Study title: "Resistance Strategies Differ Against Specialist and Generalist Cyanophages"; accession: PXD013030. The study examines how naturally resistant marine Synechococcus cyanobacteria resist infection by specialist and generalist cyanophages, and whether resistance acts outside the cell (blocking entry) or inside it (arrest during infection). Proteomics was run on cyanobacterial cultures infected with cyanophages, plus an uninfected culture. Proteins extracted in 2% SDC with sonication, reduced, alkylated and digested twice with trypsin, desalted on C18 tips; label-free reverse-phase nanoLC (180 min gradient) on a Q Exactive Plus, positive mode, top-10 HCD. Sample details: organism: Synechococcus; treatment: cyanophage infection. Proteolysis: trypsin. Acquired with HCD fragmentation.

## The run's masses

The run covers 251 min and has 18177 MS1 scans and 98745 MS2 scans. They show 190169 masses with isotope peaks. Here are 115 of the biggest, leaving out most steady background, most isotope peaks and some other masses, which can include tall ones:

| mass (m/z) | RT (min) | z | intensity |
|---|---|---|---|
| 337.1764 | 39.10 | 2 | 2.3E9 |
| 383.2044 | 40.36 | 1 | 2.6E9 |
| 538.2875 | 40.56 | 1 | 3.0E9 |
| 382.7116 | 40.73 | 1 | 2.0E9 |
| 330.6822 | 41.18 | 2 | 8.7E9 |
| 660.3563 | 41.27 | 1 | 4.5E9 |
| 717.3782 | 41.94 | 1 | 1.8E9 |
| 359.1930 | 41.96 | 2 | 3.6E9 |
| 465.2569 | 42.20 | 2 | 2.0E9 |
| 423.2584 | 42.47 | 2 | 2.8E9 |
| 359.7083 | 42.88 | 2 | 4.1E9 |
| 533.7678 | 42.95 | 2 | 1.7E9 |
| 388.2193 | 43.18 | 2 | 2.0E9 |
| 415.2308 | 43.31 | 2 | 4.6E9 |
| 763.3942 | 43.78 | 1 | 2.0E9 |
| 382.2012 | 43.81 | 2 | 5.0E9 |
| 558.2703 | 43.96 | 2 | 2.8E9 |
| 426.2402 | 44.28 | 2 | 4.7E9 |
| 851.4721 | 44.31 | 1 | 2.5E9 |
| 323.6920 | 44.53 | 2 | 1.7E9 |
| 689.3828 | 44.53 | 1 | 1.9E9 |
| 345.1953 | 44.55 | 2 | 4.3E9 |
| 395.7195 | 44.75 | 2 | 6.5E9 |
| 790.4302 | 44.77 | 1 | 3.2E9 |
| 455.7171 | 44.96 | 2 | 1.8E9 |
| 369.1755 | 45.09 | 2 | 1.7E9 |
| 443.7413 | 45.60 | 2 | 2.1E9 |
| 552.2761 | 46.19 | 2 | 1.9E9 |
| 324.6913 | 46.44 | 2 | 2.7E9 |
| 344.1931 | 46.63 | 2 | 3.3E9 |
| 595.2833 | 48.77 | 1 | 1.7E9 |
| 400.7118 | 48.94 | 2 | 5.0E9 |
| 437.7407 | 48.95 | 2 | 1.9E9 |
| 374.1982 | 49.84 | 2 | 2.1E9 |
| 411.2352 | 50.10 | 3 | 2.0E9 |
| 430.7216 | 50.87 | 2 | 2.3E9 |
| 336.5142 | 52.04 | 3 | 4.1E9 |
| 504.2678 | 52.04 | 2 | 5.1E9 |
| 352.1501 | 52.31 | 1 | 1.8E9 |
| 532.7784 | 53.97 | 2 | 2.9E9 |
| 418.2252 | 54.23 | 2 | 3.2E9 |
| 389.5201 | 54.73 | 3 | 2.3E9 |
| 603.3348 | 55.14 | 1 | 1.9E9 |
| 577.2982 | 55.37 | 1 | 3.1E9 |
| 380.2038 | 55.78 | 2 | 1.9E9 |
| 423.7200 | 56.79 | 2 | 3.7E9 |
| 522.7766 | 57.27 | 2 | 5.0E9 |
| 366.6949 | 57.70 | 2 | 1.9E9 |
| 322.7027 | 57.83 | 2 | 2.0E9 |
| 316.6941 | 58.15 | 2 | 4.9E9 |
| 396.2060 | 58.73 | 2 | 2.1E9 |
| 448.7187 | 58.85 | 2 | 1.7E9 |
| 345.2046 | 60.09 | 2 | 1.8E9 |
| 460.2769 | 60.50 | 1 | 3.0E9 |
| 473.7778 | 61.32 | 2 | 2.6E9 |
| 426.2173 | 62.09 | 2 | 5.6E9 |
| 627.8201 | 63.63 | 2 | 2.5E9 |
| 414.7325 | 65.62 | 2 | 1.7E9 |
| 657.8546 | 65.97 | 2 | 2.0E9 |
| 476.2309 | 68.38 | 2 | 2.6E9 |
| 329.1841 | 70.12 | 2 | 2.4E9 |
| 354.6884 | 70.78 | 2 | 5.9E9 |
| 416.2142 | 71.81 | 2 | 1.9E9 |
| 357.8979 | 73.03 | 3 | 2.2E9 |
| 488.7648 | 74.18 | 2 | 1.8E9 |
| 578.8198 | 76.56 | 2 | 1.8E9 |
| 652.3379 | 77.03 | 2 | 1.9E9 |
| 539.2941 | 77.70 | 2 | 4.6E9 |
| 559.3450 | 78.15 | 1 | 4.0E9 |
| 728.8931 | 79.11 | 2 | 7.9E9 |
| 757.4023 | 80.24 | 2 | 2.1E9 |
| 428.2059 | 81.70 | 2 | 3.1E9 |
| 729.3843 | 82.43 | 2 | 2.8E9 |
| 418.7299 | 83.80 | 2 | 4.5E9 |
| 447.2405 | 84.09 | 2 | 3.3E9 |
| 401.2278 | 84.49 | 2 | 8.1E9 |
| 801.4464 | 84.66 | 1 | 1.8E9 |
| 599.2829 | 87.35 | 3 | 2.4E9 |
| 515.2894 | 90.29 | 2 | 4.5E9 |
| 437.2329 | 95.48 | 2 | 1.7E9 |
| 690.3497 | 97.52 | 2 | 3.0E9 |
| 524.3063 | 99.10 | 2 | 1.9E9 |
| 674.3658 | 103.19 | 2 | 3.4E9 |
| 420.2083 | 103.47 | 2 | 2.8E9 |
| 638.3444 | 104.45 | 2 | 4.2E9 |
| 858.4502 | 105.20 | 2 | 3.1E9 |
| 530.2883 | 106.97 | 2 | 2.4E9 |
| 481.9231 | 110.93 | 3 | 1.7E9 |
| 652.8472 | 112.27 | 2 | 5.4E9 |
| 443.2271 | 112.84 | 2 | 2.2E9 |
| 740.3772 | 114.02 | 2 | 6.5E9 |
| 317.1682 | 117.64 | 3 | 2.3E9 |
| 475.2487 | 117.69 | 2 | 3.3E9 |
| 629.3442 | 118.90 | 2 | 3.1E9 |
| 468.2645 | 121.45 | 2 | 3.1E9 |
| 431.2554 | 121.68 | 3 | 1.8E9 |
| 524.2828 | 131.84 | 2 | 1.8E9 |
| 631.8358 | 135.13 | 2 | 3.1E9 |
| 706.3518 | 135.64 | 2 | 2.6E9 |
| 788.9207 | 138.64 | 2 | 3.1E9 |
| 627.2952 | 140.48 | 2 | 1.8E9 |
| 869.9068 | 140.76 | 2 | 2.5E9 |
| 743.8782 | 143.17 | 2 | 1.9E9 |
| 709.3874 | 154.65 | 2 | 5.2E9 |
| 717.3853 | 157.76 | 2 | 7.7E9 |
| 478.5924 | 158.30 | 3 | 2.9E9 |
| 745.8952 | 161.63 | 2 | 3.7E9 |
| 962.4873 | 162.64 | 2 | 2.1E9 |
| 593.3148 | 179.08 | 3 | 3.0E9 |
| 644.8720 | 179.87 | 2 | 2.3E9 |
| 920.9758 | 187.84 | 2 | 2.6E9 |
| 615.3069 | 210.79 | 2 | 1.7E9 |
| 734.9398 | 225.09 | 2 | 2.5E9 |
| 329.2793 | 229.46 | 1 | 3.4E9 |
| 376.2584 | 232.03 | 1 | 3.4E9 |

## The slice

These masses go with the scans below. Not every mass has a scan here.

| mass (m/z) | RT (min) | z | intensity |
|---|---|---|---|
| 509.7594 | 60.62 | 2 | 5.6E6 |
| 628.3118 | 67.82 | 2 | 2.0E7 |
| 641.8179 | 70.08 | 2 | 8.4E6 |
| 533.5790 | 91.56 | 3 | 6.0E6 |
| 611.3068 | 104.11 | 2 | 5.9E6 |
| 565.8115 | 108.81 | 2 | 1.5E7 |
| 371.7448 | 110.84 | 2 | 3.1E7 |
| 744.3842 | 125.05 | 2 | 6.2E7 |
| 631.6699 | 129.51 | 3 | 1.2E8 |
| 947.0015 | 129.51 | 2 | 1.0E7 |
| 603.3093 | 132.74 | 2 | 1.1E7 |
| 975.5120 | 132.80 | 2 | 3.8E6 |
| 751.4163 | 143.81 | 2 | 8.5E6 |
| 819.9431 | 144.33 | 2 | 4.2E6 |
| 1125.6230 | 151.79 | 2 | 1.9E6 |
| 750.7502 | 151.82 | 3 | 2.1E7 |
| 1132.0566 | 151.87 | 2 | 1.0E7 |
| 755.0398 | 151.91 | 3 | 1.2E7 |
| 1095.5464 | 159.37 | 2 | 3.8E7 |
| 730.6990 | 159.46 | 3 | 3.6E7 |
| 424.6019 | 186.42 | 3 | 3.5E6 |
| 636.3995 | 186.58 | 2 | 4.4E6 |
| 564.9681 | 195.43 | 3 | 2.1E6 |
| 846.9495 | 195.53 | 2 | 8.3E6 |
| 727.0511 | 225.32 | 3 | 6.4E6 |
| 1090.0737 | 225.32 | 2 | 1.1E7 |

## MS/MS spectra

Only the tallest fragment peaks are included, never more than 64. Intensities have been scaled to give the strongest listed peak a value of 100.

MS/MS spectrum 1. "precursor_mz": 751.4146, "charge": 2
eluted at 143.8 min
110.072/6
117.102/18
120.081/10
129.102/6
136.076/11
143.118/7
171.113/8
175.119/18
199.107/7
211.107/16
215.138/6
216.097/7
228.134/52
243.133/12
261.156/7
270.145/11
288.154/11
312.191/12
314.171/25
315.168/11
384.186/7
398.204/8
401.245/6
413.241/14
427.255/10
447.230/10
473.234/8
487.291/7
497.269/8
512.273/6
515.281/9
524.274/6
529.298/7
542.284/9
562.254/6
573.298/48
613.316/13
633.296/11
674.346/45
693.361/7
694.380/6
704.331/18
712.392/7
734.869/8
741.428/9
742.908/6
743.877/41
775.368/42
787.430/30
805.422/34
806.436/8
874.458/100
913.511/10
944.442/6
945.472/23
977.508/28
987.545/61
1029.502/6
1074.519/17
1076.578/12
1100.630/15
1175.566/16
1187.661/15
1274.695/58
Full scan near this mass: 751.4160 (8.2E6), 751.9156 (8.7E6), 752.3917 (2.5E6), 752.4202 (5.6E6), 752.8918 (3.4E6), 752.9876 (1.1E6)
Proposed sequence: VQSSLLSLTPATER
P(correct): 99%
Peak assignments: 175.119 [y1] | 573.298 [y5] | 674.346 [y6] | 787.430 [y7] | 874.458 [y8] | 987.545 [y9] | 1100.630 [y10] | 1187.661 [y11] | 1274.695 [y12] | 228.134 [b2] | 315.168 [b3] | 515.281 [b5] | 693.361 [y13-NH3++] | 211.107 [b2-NH3] | 384.186 [b4-H2O] | 497.269 [b5-H2O] | 171.113 [internal TP-CO] | 199.107 [internal TP] | 215.138 [internal LT] | 216.097 [internal QS] | 270.145 [internal TPA] | 288.154 [internal SSL] | 312.191 [internal LTP]

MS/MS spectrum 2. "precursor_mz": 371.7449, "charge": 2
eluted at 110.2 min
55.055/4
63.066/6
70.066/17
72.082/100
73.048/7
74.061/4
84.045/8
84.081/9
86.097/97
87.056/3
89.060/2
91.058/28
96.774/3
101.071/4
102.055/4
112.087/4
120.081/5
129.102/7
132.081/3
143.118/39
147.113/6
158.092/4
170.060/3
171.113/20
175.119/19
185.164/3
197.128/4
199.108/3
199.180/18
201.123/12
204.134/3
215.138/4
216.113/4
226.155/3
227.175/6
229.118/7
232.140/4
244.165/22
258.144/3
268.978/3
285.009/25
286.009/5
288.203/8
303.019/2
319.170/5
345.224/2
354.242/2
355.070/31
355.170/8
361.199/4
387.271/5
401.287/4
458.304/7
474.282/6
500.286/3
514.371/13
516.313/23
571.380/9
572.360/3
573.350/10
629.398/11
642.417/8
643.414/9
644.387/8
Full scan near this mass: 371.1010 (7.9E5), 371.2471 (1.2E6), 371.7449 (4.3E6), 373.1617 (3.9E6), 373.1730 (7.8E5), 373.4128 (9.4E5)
Proposed sequence: VALTLPK with an M+1 precursor
P(correct): 70%
Peak assignments: 147.113 [y1] | 244.165 [y2] | 571.380 [y5] | 642.417 [y6] | 171.113 [b2] | 129.102 [y1-H2O] | 226.155 [y2-H2O] | 143.118 [a2] | 197.128 [internal LT-H2O] | 215.138 [internal LT] | 70.066 [immonium P] | 72.082 [immonium V] | 74.061 [immonium T] | 84.081 [immonium K-NH3] | 86.097 [immonium L/I] | 643.414 [y6 13C]

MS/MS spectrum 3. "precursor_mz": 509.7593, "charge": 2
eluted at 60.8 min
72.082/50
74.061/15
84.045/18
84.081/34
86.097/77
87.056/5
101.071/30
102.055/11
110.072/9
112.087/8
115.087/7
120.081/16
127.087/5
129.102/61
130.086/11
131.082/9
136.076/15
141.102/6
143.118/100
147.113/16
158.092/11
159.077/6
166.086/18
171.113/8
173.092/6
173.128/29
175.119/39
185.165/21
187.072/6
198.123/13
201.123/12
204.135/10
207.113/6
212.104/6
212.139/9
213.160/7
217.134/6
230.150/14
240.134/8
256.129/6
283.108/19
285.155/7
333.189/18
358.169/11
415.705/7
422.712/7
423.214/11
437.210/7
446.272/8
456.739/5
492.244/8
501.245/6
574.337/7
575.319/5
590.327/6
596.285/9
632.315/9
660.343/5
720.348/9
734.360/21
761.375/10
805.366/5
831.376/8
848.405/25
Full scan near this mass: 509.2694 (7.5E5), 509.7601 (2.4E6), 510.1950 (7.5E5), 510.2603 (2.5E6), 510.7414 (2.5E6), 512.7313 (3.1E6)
Proposed sequence: (+57.02)-LNC(+57.02)QISAR
P(correct): 90%
Peak assignments: 175.119 [y1] | 333.189 [y3] | 446.272 [y4] | 574.337 [y5] | 734.360 [y6] | 848.405 [y7] | 171.113 [b1] | 285.155 [b2] | 158.092 [y1-NH3] | 831.376 [y7-NH3] | 415.705 [y7-H2O++] | 143.118 [a1] | 501.245 [precursor-NH3++] | 84.045 [immonium Q-NH3] | 86.097 [immonium L/I] | 87.056 [immonium N] | 101.071 [immonium Q] | 112.087 [immonium R-NH3]

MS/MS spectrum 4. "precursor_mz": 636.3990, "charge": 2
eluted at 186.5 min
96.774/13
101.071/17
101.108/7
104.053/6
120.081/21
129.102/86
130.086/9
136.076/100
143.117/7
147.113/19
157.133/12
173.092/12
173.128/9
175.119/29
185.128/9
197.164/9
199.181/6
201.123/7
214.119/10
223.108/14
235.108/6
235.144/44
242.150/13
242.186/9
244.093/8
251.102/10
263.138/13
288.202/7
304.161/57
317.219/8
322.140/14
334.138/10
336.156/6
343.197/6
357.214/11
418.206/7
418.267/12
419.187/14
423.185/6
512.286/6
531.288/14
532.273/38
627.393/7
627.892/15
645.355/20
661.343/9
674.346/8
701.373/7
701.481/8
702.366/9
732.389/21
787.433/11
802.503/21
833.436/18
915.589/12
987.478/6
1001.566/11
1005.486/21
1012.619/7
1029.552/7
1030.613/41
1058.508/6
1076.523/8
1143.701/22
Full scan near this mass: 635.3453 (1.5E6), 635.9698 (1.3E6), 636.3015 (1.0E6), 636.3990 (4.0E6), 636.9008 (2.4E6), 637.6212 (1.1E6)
Proposed sequence: KLDLTALVTGLK
P(correct): 99%
Peak assignments: 147.113 [y1] | 317.219 [y3] | 418.267 [y4] | 802.503 [y8] | 915.589 [y9] | 1030.613 [y10] | 1143.701 [y11] | 242.186 [b2] | 357.214 [b3] | 129.102 [y1-H2O] | 130.086 [y1-NH3] | 101.108 [a1] | 627.393 [precursor-H2O++] | 627.892 [precursor-NH3++]
Further peaks fit a co-eluting peptide: YSTYAMLAGDTSILDER [z=3] - 175.119 [y1] | 251.102 [b2] | 304.161 [y2] | 419.187 [y3] | 532.273 [y4] | 645.355 [y5] | 732.389 [y6] | 833.436 [y7] | 1005.486 [y9] | 1076.523 [y10]

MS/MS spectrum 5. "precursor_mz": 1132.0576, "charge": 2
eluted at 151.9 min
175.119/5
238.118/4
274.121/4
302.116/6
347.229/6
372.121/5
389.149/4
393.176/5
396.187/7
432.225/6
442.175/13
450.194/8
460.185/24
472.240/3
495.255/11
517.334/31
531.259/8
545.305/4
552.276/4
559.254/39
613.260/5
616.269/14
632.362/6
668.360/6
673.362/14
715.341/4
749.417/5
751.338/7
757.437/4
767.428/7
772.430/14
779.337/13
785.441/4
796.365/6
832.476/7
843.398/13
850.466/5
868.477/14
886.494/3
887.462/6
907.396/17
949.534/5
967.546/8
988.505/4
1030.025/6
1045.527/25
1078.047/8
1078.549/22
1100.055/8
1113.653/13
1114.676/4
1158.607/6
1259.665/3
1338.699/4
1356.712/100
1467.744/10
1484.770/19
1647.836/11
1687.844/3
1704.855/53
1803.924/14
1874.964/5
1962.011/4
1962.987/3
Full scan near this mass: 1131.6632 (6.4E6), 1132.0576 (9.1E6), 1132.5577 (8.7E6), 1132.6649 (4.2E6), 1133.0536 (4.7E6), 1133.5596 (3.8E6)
Proposed sequence: (+57.02)-M(+15.99)PSAVGYQPTLGTDVGALQER
P(correct): 90%
Peak assignments: 175.119 [y1] | 432.225 [y3] | 545.305 [y4] | 673.362 [y6] | 772.430 [y7] | 887.462 [y8] | 988.505 [y9] | 1045.527 [y10] | 1158.607 [y11] | 1259.665 [y12] | 1356.712 [y13] | 1484.770 [y14] | 1647.836 [y15] | 1704.855 [y16] | 1803.924 [y17] | 1874.964 [y18] | 1030.025 [y20++] | 302.116 [b2] | 389.149 [b3] | 460.185 [b4] | 559.254 [b5] | 616.269 [b6] | 779.337 [b7] | 907.396 [b8] | 1338.699 [y13-H2O] | 1467.744 [y14-NH3] | 238.118 [b2-CH4SO] | 396.187 [b4-CH4SO] | 442.175 [b4-H2O] | 495.255 [b5-CH4SO] | 552.276 [b6-CH4SO] | 715.341 [b7-CH4SO] | 843.398 [b8-CH4SO] | 274.121 [a2] | 531.259 [a5] | 1100.055 [precursor-CH4SO++]

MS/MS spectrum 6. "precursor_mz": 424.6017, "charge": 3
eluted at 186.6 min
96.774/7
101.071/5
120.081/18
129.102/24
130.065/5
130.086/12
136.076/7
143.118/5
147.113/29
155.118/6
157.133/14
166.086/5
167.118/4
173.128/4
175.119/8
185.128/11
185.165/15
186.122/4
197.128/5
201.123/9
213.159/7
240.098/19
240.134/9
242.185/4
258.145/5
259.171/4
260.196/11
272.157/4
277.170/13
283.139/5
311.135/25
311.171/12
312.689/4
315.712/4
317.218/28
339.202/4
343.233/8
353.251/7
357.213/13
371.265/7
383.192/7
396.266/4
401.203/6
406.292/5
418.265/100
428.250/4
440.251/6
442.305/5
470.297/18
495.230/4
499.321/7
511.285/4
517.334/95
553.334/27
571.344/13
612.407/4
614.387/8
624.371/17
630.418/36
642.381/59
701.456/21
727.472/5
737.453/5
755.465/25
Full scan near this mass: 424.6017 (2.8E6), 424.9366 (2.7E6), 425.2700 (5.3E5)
Same neutral mass as scan 4, at another charge and at about the same time. Shared peaks include scan 4's b2, b3, y1, y3 and y4.
Proposed sequence: KLDLTALVTGLK
P(correct): 99%
Peak assignments: 147.113 [y1] | 260.196 [y2] | 317.218 [y3] | 418.265 [y4] | 517.334 [y5] | 259.171 [y5++] | 630.418 [y6] | 315.712 [y6++] | 701.456 [y7] | 242.185 [b2] | 357.213 [b3] | 470.297 [b4] | 571.344 [b5] | 642.381 [b6] | 755.465 [b7] | 129.102 [y1-H2O] | 130.086 [y1-NH3] | 201.123 [y4-NH3++] | 499.321 [y5-H2O] | 612.407 [y6-H2O] | 339.202 [b3-H2O] | 553.334 [b5-H2O] | 277.170 [b5-H2O++] | 624.371 [b6-H2O] | 312.689 [b6-H2O++] | 737.453 [b7-H2O] | 442.305 [a4] | 614.387 [a6] | 727.472 [a7] | 157.133 [internal AL-CO] | 185.128 [internal AL] | 185.165 [internal LV-CO] | 213.159 [internal LV] | 240.134 [internal VTG-H2O] | 258.145 [internal VTG] | 401.203 [internal DLTA]

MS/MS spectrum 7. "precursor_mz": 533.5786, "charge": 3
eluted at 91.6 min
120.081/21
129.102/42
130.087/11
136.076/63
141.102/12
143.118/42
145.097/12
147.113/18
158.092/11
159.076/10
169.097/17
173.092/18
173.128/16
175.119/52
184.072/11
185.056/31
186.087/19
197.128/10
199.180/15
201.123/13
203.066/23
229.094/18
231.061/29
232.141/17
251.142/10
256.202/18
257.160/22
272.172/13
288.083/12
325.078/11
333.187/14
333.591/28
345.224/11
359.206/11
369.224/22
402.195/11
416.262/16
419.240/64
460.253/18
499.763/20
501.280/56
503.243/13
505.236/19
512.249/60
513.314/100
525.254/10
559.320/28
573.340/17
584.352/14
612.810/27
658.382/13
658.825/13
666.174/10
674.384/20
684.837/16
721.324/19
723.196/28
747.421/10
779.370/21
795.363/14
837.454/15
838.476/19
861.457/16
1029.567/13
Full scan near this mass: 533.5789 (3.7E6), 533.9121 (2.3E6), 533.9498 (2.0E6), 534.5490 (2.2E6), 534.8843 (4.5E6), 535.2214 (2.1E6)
Proposed sequence: DDGSPEHNYAPAIGR
P(correct): 99%
Peak assignments: 175.119 [y1] | 232.141 [y2] | 345.224 [y3] | 416.262 [y4] | 513.314 [y5] | 257.160 [y5++] | 584.352 [y6] | 747.421 [y7] | 861.457 [y8] | 499.763 [y9++] | 612.810 [y11++] | 684.837 [y13++] | 231.061 [b2] | 288.083 [b3] | 158.092 [y1-NH3] | 203.066 [a2] | 136.076 [immonium Y]

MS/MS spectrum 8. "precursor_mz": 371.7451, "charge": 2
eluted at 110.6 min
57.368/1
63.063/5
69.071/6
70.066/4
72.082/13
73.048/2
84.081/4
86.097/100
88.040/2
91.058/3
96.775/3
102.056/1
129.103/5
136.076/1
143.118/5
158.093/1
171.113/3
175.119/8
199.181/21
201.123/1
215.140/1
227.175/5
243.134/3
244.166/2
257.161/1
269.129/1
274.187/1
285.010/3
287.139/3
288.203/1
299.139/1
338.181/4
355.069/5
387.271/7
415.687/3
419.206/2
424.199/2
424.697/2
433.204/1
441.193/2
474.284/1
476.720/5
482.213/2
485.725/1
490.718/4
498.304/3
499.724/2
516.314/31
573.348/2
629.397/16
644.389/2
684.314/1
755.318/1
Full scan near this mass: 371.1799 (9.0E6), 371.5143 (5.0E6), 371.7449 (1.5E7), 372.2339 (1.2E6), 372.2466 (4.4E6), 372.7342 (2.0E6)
Proposed sequence: no peptide assigned

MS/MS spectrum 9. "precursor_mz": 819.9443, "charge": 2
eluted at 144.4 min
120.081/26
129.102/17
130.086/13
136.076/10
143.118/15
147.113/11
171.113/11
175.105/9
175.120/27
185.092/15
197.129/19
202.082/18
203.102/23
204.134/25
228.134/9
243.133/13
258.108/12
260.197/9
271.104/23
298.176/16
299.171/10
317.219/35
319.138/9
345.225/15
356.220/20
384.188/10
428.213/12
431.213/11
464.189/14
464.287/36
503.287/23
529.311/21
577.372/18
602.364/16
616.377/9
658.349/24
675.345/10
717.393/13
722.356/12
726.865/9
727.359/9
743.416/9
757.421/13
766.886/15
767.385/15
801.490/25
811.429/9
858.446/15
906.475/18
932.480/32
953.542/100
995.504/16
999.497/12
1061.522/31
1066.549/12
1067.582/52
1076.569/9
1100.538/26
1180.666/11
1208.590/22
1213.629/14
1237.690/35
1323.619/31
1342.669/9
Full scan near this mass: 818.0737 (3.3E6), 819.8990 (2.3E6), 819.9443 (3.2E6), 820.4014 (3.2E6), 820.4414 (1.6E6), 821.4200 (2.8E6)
Proposed sequence: LGAFALAHN(+0.98)GNLVNAR
P(correct): 55%
Peak assignments: 175.120 [y1] | 743.416 [y7] | 858.446 [y8] | 995.504 [y9] | 1066.549 [y10] | 171.113 [b2] | 143.118 [a2] | 811.429 [precursor-NH3++] | 120.081 [immonium F]

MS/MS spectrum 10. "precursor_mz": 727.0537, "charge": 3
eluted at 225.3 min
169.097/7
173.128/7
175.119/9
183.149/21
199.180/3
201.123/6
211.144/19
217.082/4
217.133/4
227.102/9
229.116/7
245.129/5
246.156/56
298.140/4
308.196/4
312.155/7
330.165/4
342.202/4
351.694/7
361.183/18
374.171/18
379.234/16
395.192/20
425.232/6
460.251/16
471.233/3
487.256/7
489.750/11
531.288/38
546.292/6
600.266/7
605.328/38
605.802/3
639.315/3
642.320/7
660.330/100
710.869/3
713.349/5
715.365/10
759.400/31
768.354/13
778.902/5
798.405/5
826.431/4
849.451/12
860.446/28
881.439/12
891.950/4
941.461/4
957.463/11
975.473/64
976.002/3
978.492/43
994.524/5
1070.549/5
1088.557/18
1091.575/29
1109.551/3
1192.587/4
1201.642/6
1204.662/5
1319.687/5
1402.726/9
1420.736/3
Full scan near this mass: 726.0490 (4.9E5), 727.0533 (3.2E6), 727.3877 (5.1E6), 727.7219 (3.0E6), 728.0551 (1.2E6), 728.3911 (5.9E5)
Proposed sequence: PLPAPEPFELLDTVEAVDAR
P(correct): 90%
Peak assignments: 175.119 [y1] | 246.156 [y2] | 361.183 [y3] | 460.251 [y4] | 531.288 [y5] | 660.330 [y6] | 759.400 [y7] | 860.446 [y8] | 975.473 [y9] | 1088.557 [y10] | 1201.642 [y11] | 211.144 [b2] | 308.196 [b3] | 379.234 [b4] | 605.328 [b6] | 849.451 [b8] | 978.492 [b9] | 1091.575 [b10] | 1204.662 [b11] | 1319.687 [b12] | 1420.736 [b13] | 642.320 [y6-H2O] | 957.463 [y9-H2O] | 1070.549 [y10-H2O] | 778.902 [y14-H2O++] | 891.950 [y16-H2O++] | 976.002 [y18-H2O++] | 1402.726 [b13-H2O] | 183.149 [a2] | 169.097 [internal PA] | 173.128 [internal TV-CO] | 201.123 [internal TV] | 217.082 [internal DT] | 217.133 [internal PF-CO] | 227.102 [internal PE] | 229.116 [internal LD] | 245.129 [internal PF] | 298.140 [internal APE] | 312.155 [internal LDT-H2O] | 330.165 [internal LDT] | 342.202 [internal LLD] | 374.171 [internal EPF] | 395.192 [internal PAPE] | 487.256 [internal PFEL] | 600.266 [internal PEPFE] | 639.315 [internal PAPEPF] | 713.349 [internal PEPFEL] | 715.365 [internal PFELLD]

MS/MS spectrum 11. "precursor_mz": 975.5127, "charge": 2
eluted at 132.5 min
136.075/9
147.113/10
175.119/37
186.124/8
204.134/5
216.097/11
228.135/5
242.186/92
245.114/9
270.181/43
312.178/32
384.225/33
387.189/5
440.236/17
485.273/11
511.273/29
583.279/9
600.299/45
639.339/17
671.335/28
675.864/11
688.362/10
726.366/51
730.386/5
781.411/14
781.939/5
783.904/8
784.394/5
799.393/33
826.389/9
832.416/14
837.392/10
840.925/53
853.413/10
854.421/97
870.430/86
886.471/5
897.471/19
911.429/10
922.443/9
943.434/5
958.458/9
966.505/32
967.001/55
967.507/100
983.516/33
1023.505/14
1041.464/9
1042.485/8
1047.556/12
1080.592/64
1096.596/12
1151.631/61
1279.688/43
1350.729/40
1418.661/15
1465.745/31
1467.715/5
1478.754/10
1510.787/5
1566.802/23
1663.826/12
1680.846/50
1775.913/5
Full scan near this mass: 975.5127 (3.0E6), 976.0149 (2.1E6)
Proposed sequence: (+57.02)-VLNTDAQALIQSQAQHR
P(correct): 75%
Peak assignments: 175.119 [y1] | 312.178 [y2] | 440.236 [y3] | 511.273 [y4] | 639.339 [y5] | 726.366 [y6] | 854.421 [y7] | 967.507 [y8] | 1080.592 [y9] | 1151.631 [y10] | 1279.688 [y11] | 1350.729 [y12] | 675.864 [y12++] | 1465.745 [y13] | 1566.802 [y14] | 783.904 [y14++] | 1680.846 [y15] | 840.925 [y15++] | 897.471 [y16++] | 270.181 [b2] | 384.225 [b3] | 485.273 [b4] | 600.299 [b5] | 671.335 [b6] | 799.393 [b7] | 870.430 [b8] | 983.516 [b9] | 1096.596 [b10] | 1510.787 [b14] | 1775.913 [b16] | 837.392 [y7-NH3] | 1663.826 [y15-NH3] | 832.416 [y15-NH3++] | 583.279 [b5-NH3] | 853.413 [b8-NH3] | 242.186 [a2] | 966.505 [precursor-H2O++] | 967.001 [precursor-NH3++] | 216.097 [internal NT] | 228.135 [internal LN]

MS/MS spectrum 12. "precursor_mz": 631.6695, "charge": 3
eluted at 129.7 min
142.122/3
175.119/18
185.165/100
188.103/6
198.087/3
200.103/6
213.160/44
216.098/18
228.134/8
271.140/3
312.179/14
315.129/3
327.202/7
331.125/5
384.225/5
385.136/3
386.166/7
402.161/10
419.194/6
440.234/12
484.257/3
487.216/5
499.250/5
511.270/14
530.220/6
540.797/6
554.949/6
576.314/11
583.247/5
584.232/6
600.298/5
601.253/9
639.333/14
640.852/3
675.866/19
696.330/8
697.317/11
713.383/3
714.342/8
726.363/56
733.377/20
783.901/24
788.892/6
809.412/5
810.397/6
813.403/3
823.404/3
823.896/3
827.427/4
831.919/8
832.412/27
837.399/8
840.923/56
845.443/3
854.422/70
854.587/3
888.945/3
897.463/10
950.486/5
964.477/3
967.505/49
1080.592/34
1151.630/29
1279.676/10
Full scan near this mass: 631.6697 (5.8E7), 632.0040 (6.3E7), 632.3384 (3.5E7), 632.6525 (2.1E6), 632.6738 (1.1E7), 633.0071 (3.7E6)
Proposed sequence: VLNTDAQALIQSQAQHR
P(correct): 99%
Peak assignments: 175.119 [y1] | 312.179 [y2] | 440.234 [y3] | 511.270 [y4] | 639.333 [y5] | 726.363 [y6] | 854.422 [y7] | 967.505 [y8] | 484.257 [y8++] | 1080.592 [y9] | 540.797 [y9++] | 1151.630 [y10] | 576.314 [y10++] | 1279.676 [y11] | 675.866 [y12++] | 733.377 [y13++] | 783.901 [y14++] | 840.923 [y15++] | 897.463 [y16++] | 213.160 [b2] | 327.202 [b3] | 813.403 [b8] | 837.399 [y7-NH3] | 419.194 [y7-NH3++] | 950.486 [y8-NH3] | 831.919 [y15-H2O++] | 832.412 [y15-NH3++] | 888.945 [y16-NH3++] | 185.165 [a2] | 188.103 [internal NT-CO] | 198.087 [internal NT-H2O] | 200.103 [internal AQ] | 216.098 [internal NT] | 228.134 [internal LN] | 271.140 [internal AQA] | 315.129 [internal DAQ] | 331.125 [internal NTD] | 384.225 [internal AQAL] | 386.166 [internal DAQA] | 402.161 [internal NTDA]

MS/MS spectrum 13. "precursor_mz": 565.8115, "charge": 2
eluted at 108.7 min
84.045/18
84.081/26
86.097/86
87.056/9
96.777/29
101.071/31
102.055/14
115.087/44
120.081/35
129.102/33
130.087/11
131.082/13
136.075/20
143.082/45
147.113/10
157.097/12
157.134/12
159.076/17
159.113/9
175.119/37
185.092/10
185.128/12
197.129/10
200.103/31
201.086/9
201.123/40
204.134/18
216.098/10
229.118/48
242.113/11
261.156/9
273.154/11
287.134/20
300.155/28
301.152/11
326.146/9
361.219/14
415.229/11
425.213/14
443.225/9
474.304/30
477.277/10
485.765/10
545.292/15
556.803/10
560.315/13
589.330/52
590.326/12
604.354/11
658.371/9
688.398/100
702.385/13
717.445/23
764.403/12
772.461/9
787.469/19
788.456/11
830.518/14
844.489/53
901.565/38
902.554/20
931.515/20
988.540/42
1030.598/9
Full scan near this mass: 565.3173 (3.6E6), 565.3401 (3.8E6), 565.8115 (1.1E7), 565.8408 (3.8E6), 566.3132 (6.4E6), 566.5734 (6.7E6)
Proposed sequence: AAGSGVVDLSVR
P(correct): 99%
Peak assignments: 175.119 [y1] | 361.219 [y3] | 474.304 [y4] | 589.330 [y5] | 688.398 [y6] | 787.469 [y7] | 844.489 [y8] | 931.515 [y9] | 988.540 [y10] | 143.082 [b2] | 200.103 [b3] | 287.134 [b4] | 443.225 [b6] | 485.765 [y10-H2O++] | 326.146 [b5-H2O] | 425.213 [b6-H2O] | 115.087 [a2] | 415.229 [a6] | 556.803 [precursor-H2O++] | 129.102 [internal GV-CO] | 157.097 [internal GV] | 201.123 [internal LS] | 216.098 [internal AGS] | 229.118 [internal DL] | 301.152 [internal GSGV] | 86.097 [immonium L/I]

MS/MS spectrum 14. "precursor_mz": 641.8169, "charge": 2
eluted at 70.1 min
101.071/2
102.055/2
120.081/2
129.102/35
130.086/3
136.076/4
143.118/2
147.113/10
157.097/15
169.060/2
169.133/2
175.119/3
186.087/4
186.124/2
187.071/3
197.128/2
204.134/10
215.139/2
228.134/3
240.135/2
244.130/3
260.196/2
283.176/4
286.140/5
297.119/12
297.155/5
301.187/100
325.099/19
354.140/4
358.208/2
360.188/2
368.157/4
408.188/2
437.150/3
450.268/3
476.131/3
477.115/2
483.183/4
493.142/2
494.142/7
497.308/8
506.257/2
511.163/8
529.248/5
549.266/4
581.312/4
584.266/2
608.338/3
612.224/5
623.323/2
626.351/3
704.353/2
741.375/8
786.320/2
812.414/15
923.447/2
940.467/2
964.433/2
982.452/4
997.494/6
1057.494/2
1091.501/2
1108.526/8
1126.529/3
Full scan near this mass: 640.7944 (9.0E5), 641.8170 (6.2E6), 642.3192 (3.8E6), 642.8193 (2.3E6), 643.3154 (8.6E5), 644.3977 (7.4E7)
Proposed sequence: GVT(+27.99)GQADEPVPGK
P(correct): 90%
Peak assignments: 147.113 [y1] | 204.134 [y2] | 301.187 [y3] | 497.308 [y5] | 626.351 [y6] | 741.375 [y7] | 812.414 [y8] | 940.467 [y9] | 997.494 [y10] | 1126.529 [y11] | 157.097 [b2] | 286.140 [b3] | 786.320 [b8] | 982.452 [b10] | 130.086 [y1-NH3] | 186.124 [y2-H2O] | 283.176 [y3-H2O] | 608.338 [y6-H2O] | 923.447 [y9-NH3] | 1108.526 [y11-H2O] | 964.433 [b10-H2O] | 129.102 [a2] | 169.060 [internal T(+27.99)G-H2O] | 169.133 [internal PV-CO] | 186.087 [internal GQ] | 187.071 [internal T(+27.99)G] | 197.128 [internal PV] | 101.071 [immonium Q] | 102.055 [immonium E]

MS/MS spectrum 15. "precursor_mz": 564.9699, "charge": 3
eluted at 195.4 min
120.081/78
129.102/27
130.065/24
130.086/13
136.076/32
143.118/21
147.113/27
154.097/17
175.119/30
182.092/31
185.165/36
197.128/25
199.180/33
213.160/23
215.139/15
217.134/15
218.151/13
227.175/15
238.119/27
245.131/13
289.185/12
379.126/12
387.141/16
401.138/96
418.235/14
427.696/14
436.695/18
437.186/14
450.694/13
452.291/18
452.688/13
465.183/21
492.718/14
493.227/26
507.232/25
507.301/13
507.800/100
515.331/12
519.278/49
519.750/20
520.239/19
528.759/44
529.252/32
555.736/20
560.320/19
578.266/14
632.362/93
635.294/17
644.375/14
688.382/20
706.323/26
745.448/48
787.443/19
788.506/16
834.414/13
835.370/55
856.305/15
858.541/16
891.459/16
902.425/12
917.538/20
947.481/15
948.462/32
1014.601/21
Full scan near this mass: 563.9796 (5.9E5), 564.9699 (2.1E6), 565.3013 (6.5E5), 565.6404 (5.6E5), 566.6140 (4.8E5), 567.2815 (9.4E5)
Proposed sequence: M(+15.99)M(+15.99)AVLGAELILTEAAK
P(correct): 99%
Peak assignments: 147.113 [y1] | 218.151 [y2] | 289.185 [y3] | 418.235 [y4] | 519.278 [y5] | 632.362 [y6] | 745.448 [y7] | 858.541 [y8] | 465.183 [b4] | 578.266 [b5] | 635.294 [b6] | 706.323 [b7] | 835.370 [b8] | 948.462 [b9] | 129.102 [y1-H2O] | 130.086 [y1-NH3] | 437.186 [a4]

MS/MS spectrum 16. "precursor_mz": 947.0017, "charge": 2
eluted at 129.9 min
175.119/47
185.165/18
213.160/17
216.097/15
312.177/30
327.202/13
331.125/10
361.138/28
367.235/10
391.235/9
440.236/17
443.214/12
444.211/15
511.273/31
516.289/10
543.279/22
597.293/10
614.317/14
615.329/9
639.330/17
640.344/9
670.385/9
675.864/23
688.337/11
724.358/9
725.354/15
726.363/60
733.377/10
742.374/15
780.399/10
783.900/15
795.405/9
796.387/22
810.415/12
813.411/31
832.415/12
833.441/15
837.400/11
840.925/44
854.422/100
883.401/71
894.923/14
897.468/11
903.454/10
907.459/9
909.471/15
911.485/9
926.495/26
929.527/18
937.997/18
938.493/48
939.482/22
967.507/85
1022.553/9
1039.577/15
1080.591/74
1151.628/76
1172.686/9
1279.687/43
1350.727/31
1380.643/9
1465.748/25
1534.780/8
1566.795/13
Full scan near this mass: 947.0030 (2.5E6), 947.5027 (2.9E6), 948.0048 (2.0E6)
Same neutral mass as scan 12, in a different charge state and at about the same time. The peaks in common include that scan's y9, y10, y11, y12++, y13++, y14++, y15++ and y16++.
Proposed sequence: VLNTDAQALIQSQAQHR
P(correct): 99%
Peak assignments: 175.119 [y1] | 312.177 [y2] | 440.236 [y3] | 511.273 [y4] | 639.330 [y5] | 726.363 [y6] | 854.422 [y7] | 967.507 [y8] | 1080.591 [y9] | 1151.628 [y10] | 1279.687 [y11] | 640.344 [y11++] | 1350.727 [y12] | 675.864 [y12++] | 1465.748 [y13] | 733.377 [y13++] | 1566.795 [y14] | 783.900 [y14++] | 840.925 [y15++] | 897.468 [y16++] | 213.160 [b2] | 327.202 [b3] | 543.279 [b5] | 614.317 [b6] | 742.374 [b7] | 813.411 [b8] | 926.495 [b9] | 1039.577 [b10] | 837.400 [y7-NH3] | 832.415 [y15-NH3++] | 597.293 [b6-NH3] | 724.358 [b7-H2O] | 795.405 [b8-H2O] | 796.387 [b8-NH3] | 909.471 [b9-NH3] | 1022.553 [b10-NH3] | 185.165 [a2] | 937.997 [precursor-H2O++] | 938.493 [precursor-NH3++] | 216.097 [internal NT] | 331.125 [internal NTD] | 444.211 [internal LNTD]

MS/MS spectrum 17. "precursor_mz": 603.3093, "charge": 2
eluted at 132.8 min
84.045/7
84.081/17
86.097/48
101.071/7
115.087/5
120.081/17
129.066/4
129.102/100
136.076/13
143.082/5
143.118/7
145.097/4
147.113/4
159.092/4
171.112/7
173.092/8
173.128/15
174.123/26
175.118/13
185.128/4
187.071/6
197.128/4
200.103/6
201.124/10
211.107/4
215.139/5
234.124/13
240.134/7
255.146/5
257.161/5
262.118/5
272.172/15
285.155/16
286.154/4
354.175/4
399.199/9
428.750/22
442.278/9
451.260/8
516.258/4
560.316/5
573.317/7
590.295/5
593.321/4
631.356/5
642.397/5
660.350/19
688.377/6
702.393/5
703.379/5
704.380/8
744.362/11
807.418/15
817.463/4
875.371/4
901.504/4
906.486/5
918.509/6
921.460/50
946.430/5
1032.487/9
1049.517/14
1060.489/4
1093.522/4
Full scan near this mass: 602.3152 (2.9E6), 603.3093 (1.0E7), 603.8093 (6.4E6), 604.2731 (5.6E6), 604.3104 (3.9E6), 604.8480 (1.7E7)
Proposed sequence: (+57.02)-VQNFSMGLPR
P(correct): 85%
Peak assignments: 175.118 [y1] | 272.172 [y2] | 442.278 [y4] | 573.317 [y5] | 660.350 [y6] | 807.418 [y7] | 921.460 [y8] | 1049.517 [y9] | 285.155 [b2] | 399.199 [b3] | 255.146 [y2-NH3] | 1032.487 [y9-NH3] | 516.258 [y9-H2O++] | 129.102 [a1] | 257.161 [a2] | 143.118 [internal GL-CO] | 171.112 [internal GL] | 234.124 [internal NF-CO] | 262.118 [internal NF] | 84.045 [immonium Q-NH3] | 86.097 [immonium L/I] | 101.071 [immonium Q] | 120.081 [immonium F]

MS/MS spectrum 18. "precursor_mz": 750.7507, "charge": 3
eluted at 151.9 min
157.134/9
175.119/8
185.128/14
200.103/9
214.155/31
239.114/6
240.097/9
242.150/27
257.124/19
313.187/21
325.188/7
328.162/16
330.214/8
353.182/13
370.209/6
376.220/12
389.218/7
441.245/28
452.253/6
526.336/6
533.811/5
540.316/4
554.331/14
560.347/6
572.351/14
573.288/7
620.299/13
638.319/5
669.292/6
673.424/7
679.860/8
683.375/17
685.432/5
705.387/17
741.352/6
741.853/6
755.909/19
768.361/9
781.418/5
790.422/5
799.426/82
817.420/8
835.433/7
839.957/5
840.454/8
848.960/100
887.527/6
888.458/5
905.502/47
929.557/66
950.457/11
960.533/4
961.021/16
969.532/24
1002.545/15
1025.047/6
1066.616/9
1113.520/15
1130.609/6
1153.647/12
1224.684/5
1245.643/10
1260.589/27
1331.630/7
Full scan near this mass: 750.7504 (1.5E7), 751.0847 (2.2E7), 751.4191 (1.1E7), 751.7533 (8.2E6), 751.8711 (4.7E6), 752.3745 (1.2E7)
Proposed sequence: IAQQIVSTGQASHPFIGVQLR
P(correct): 99%
Peak assignments: 175.119 [y1] | 572.351 [y5] | 685.432 [y6] | 929.557 [y8] | 1066.616 [y9] | 533.811 [y9++] | 1153.647 [y10] | 1224.684 [y11] | 705.387 [y13++] | 755.909 [y14++] | 799.426 [y15++] | 848.960 [y16++] | 905.502 [y17++] | 969.532 [y18++] | 185.128 [b2] | 313.187 [b3] | 441.245 [b4] | 554.331 [b5] | 839.957 [b16++] | 790.422 [y15-H2O++] | 840.454 [y16-NH3++] | 960.533 [y18-H2O++] | 961.021 [y18-NH3++] | 1025.047 [y19-NH3++] | 157.134 [a2] | 526.336 [a5] | 200.103 [internal AQ] | 214.155 [internal QI-CO] | 242.150 [internal QI] | 257.124 [internal QQ] | 328.162 [internal AQQ] | 370.209 [internal QQI]

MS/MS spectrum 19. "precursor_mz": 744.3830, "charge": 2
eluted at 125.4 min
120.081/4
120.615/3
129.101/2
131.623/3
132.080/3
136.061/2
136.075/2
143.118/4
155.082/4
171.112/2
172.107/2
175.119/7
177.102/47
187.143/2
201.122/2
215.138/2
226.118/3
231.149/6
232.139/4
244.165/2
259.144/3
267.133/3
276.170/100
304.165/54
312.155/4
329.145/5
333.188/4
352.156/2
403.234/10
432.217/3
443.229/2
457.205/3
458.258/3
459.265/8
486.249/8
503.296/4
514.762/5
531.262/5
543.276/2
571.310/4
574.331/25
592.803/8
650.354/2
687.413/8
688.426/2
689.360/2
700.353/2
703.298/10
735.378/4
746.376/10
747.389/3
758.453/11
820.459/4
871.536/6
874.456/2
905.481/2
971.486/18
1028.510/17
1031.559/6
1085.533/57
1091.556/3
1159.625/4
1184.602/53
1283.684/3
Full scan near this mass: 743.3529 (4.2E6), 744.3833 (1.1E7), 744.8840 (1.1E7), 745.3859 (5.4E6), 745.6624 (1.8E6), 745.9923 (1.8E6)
Proposed sequence: not identified

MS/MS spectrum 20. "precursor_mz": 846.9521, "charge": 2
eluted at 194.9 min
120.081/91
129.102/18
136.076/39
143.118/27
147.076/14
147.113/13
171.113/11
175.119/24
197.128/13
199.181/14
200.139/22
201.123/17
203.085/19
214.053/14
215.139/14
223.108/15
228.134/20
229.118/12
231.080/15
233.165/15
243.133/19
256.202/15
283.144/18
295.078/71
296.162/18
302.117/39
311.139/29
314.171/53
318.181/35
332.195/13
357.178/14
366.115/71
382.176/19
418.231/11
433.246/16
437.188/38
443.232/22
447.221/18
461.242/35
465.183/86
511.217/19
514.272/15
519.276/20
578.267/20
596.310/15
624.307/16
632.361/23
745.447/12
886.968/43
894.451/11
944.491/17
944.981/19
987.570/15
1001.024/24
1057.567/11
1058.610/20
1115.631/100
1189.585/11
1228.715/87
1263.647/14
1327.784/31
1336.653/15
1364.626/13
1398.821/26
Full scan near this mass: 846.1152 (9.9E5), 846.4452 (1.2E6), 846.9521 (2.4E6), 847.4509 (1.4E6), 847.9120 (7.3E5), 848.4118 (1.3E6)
Same neutral mass as scan 15, at another charge. The peaks in common include that scan's b4, b5, y1, y4, y5, y6 and y7.
Proposed sequence: M(+15.99)M(+15.99)AVLGAELILTEAAK
P(correct): 99%
Peak assignments: 147.113 [y1] | 418.231 [y4] | 519.276 [y5] | 632.361 [y6] | 745.447 [y7] | 987.570 [y9] | 1058.610 [y10] | 1115.631 [y11] | 1228.715 [y12] | 1327.784 [y13] | 1398.821 [y14] | 295.078 [b2] | 366.115 [b3] | 465.183 [b4] | 578.267 [b5] | 129.102 [y1-H2O] | 200.139 [y2-H2O] | 201.123 [y2-NH3] | 231.080 [b2-CH4SO] | 302.117 [b3-CH4SO] | 514.272 [b5-CH4SO] | 437.188 [a4] | 296.162 [internal AEL-H2O] | 314.171 [internal AEL]

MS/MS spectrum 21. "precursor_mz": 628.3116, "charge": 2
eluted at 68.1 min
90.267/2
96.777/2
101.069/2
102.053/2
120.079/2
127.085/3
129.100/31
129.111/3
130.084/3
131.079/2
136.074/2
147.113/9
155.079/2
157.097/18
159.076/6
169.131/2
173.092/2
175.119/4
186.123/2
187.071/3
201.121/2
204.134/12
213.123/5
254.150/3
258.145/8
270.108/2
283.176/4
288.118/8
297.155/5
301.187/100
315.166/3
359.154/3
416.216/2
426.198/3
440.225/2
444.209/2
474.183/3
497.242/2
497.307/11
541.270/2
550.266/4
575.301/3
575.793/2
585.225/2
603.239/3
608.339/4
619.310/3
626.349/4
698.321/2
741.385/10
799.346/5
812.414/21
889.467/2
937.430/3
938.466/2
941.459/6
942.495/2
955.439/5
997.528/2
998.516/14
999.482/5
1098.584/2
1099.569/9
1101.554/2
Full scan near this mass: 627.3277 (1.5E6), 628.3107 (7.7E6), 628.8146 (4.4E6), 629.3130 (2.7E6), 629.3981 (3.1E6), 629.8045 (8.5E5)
Against scan 14, the neutral mass is about 27.01 Da lighter. Recurring here: scan 14's b2, y1, y2, y3, y5, y6 and y8. Shifted by that mass: that scan's b10 to 955.439.
Proposed sequence: GVTGQ(+0.98)ADEPVPGK
P(correct): 99%
Peak assignments: 147.113 [y1] | 204.134 [y2] | 301.187 [y3] | 497.307 [y5] | 626.349 [y6] | 812.414 [y8] | 941.459 [y9] | 550.266 [y11++] | 157.097 [b2] | 258.145 [b3] | 315.166 [b4] | 444.209 [b5] | 955.439 [b10] | 130.084 [y1-NH3] | 186.123 [y2-H2O] | 283.176 [y3-H2O] | 608.339 [y6-H2O] | 297.155 [b4-H2O] | 426.198 [b5-H2O] | 937.430 [b10-H2O] | 129.100 [a2] | 416.216 [a5] | 619.310 [precursor-H2O++] | 159.076 [internal TG] | 187.071 [internal GQ(+0.98)] | 201.121 [internal VT] | 254.150 [internal VPG] | 270.108 [internal TGQ(+0.98)-H2O] | 288.118 [internal TGQ(+0.98)] | 359.154 [internal TGQ(+0.98)A] | 102.053 [immonium E]

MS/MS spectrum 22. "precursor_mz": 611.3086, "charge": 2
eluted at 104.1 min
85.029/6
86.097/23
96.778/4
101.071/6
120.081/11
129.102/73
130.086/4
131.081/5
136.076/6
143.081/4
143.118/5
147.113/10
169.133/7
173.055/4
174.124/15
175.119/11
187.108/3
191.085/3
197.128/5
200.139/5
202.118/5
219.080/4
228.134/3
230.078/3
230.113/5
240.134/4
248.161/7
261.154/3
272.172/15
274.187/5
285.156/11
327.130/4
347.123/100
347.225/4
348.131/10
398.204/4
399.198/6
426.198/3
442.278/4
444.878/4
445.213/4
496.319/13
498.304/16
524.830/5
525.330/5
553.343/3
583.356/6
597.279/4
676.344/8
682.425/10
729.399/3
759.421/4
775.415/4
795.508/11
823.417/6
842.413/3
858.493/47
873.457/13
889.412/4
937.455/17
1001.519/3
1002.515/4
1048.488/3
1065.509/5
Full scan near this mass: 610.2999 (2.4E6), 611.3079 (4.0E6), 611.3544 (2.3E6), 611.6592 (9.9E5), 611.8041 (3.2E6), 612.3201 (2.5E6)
Compared with scan 17, the neutral mass is about 16.00 Da heavier. The peaks in common include scan 17's b2, b3, y1, y2 and y4. Shifted by that mass: that scan's y6 to 676.344, y7 to 823.417, y8 to 937.455, y9 to 1065.509.
Proposed sequence: (+57.02)-VQNFSM(+15.99)GLPR
P(correct): 90%
Peak assignments: 175.119 [y1] | 272.172 [y2] | 442.278 [y4] | 676.344 [y6] | 823.417 [y7] | 937.455 [y8] | 1065.509 [y9] | 285.156 [b2] | 399.198 [b3] | 873.457 [y8-CH4SO] | 1001.519 [y9-CH4SO] | 1048.488 [y9-NH3] | 129.102 [a1] | 86.097 [immonium L/I] | 101.071 [immonium Q] | 120.081 [immonium F] | 1002.515 [y9-CH4SO 13C]

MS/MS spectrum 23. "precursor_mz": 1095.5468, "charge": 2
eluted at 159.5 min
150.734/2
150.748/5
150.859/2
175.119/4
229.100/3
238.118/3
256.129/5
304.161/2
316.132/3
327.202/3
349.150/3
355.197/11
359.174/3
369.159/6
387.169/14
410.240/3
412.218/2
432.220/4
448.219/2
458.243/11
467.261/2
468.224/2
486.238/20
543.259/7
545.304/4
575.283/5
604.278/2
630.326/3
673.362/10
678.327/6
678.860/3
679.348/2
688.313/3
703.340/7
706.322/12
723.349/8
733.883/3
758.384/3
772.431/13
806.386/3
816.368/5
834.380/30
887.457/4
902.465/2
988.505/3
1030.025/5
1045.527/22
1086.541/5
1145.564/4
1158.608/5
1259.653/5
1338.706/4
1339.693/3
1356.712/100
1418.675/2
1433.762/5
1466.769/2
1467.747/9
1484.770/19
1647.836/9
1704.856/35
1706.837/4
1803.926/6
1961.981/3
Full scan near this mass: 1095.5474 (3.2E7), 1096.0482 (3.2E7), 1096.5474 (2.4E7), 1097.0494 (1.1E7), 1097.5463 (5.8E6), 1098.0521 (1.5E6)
Compared with scan 5, this peptide measures about 73.02 Da lighter. Shared peaks include that scan's y11, y12, y13, y14, y15, y16, y17 and y20++. Shifted by that mass: scan 5's b2 to 229.100, b3 to 316.132, b4 to 387.169, b5 to 486.238, b6 to 543.259.
Proposed sequence: MPSAVGYQPTLGTDVGALQER
P(correct): 99%
Peak assignments: 175.119 [y1] | 304.161 [y2] | 432.220 [y3] | 545.304 [y4] | 673.362 [y6] | 772.431 [y7] | 887.457 [y8] | 988.505 [y9] | 1045.527 [y10] | 1158.608 [y11] | 1259.653 [y12] | 1356.712 [y13] | 678.860 [y13++] | 1484.770 [y14] | 1647.836 [y15] | 1704.856 [y16] | 1803.926 [y17] | 902.465 [y17++] | 1961.981 [y19] | 1030.025 [y20++] | 229.100 [b2] | 316.132 [b3] | 387.169 [b4] | 486.238 [b5] | 543.259 [b6] | 706.322 [b7] | 834.380 [b8] | 1145.564 [b11] | 1338.706 [y13-H2O] | 1339.693 [y13-NH3] | 1466.769 [y14-H2O] | 1467.747 [y14-NH3] | 733.883 [y14-H2O++] | 369.159 [b4-H2O] | 468.224 [b5-H2O] | 688.313 [b7-H2O] | 816.368 [b8-H2O] | 359.174 [a4] | 458.243 [a5] | 678.327 [a7] | 806.386 [a8] | 1086.541 [precursor-H2O++] | 238.118 [internal PSA-H2O] | 256.129 [internal PSA] | 349.150 [internal GYQ] | 355.197 [internal PSAV] | 412.218 [internal PSAVG] | 448.219 [internal VGYQ] | 575.283 [internal PSAVGY]

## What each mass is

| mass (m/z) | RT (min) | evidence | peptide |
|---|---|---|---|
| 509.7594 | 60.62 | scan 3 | (+57.02)-LNC(+57.02)QISAR |
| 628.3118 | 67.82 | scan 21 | GVTGQ(+0.98)ADEPVPGK |
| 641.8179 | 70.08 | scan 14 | GVT(+27.99)GQADEPVPGK |
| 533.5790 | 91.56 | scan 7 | DDGSPEHNYAPAIGR |
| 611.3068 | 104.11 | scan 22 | (+57.02)-VQNFSM(+15.99)GLPR |
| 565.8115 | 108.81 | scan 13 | AAGSGVVDLSVR |
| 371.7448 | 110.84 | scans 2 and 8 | VALTLPK with an M+1 precursor (uncertain) |
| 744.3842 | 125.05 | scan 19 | not assigned |
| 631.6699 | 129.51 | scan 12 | VLNTDAQALIQSQAQHR |
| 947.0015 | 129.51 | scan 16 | VLNTDAQALIQSQAQHR |
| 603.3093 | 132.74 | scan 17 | (+57.02)-VQNFSMGLPR |
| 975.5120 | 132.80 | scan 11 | (+57.02)-VLNTDAQALIQSQAQHR (uncertain) |
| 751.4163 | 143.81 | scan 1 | VQSSLLSLTPATER |
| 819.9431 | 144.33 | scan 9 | LGAFALAHN(+0.98)GNLVNAR (uncertain) |
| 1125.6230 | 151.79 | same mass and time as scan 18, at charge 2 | IAQQIVSTGQASHPFIGVQLR |
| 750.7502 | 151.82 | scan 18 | IAQQIVSTGQASHPFIGVQLR |
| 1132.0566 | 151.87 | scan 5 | (+57.02)-M(+15.99)PSAVGYQPTLGTDVGALQER |
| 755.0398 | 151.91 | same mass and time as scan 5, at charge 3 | (+57.02)-M(+15.99)PSAVGYQPTLGTDVGALQER |
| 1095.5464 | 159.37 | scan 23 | MPSAVGYQPTLGTDVGALQER |
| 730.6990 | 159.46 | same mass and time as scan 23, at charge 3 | MPSAVGYQPTLGTDVGALQER |
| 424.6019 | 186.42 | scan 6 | KLDLTALVTGLK |
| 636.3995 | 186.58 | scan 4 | KLDLTALVTGLK |
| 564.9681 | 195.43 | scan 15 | M(+15.99)M(+15.99)AVLGAELILTEAAK |
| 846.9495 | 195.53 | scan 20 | M(+15.99)M(+15.99)AVLGAELILTEAAK |
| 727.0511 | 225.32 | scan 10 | PLPAPEPFELLDTVEAVDAR |
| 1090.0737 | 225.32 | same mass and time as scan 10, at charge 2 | PLPAPEPFELLDTVEAVDAR |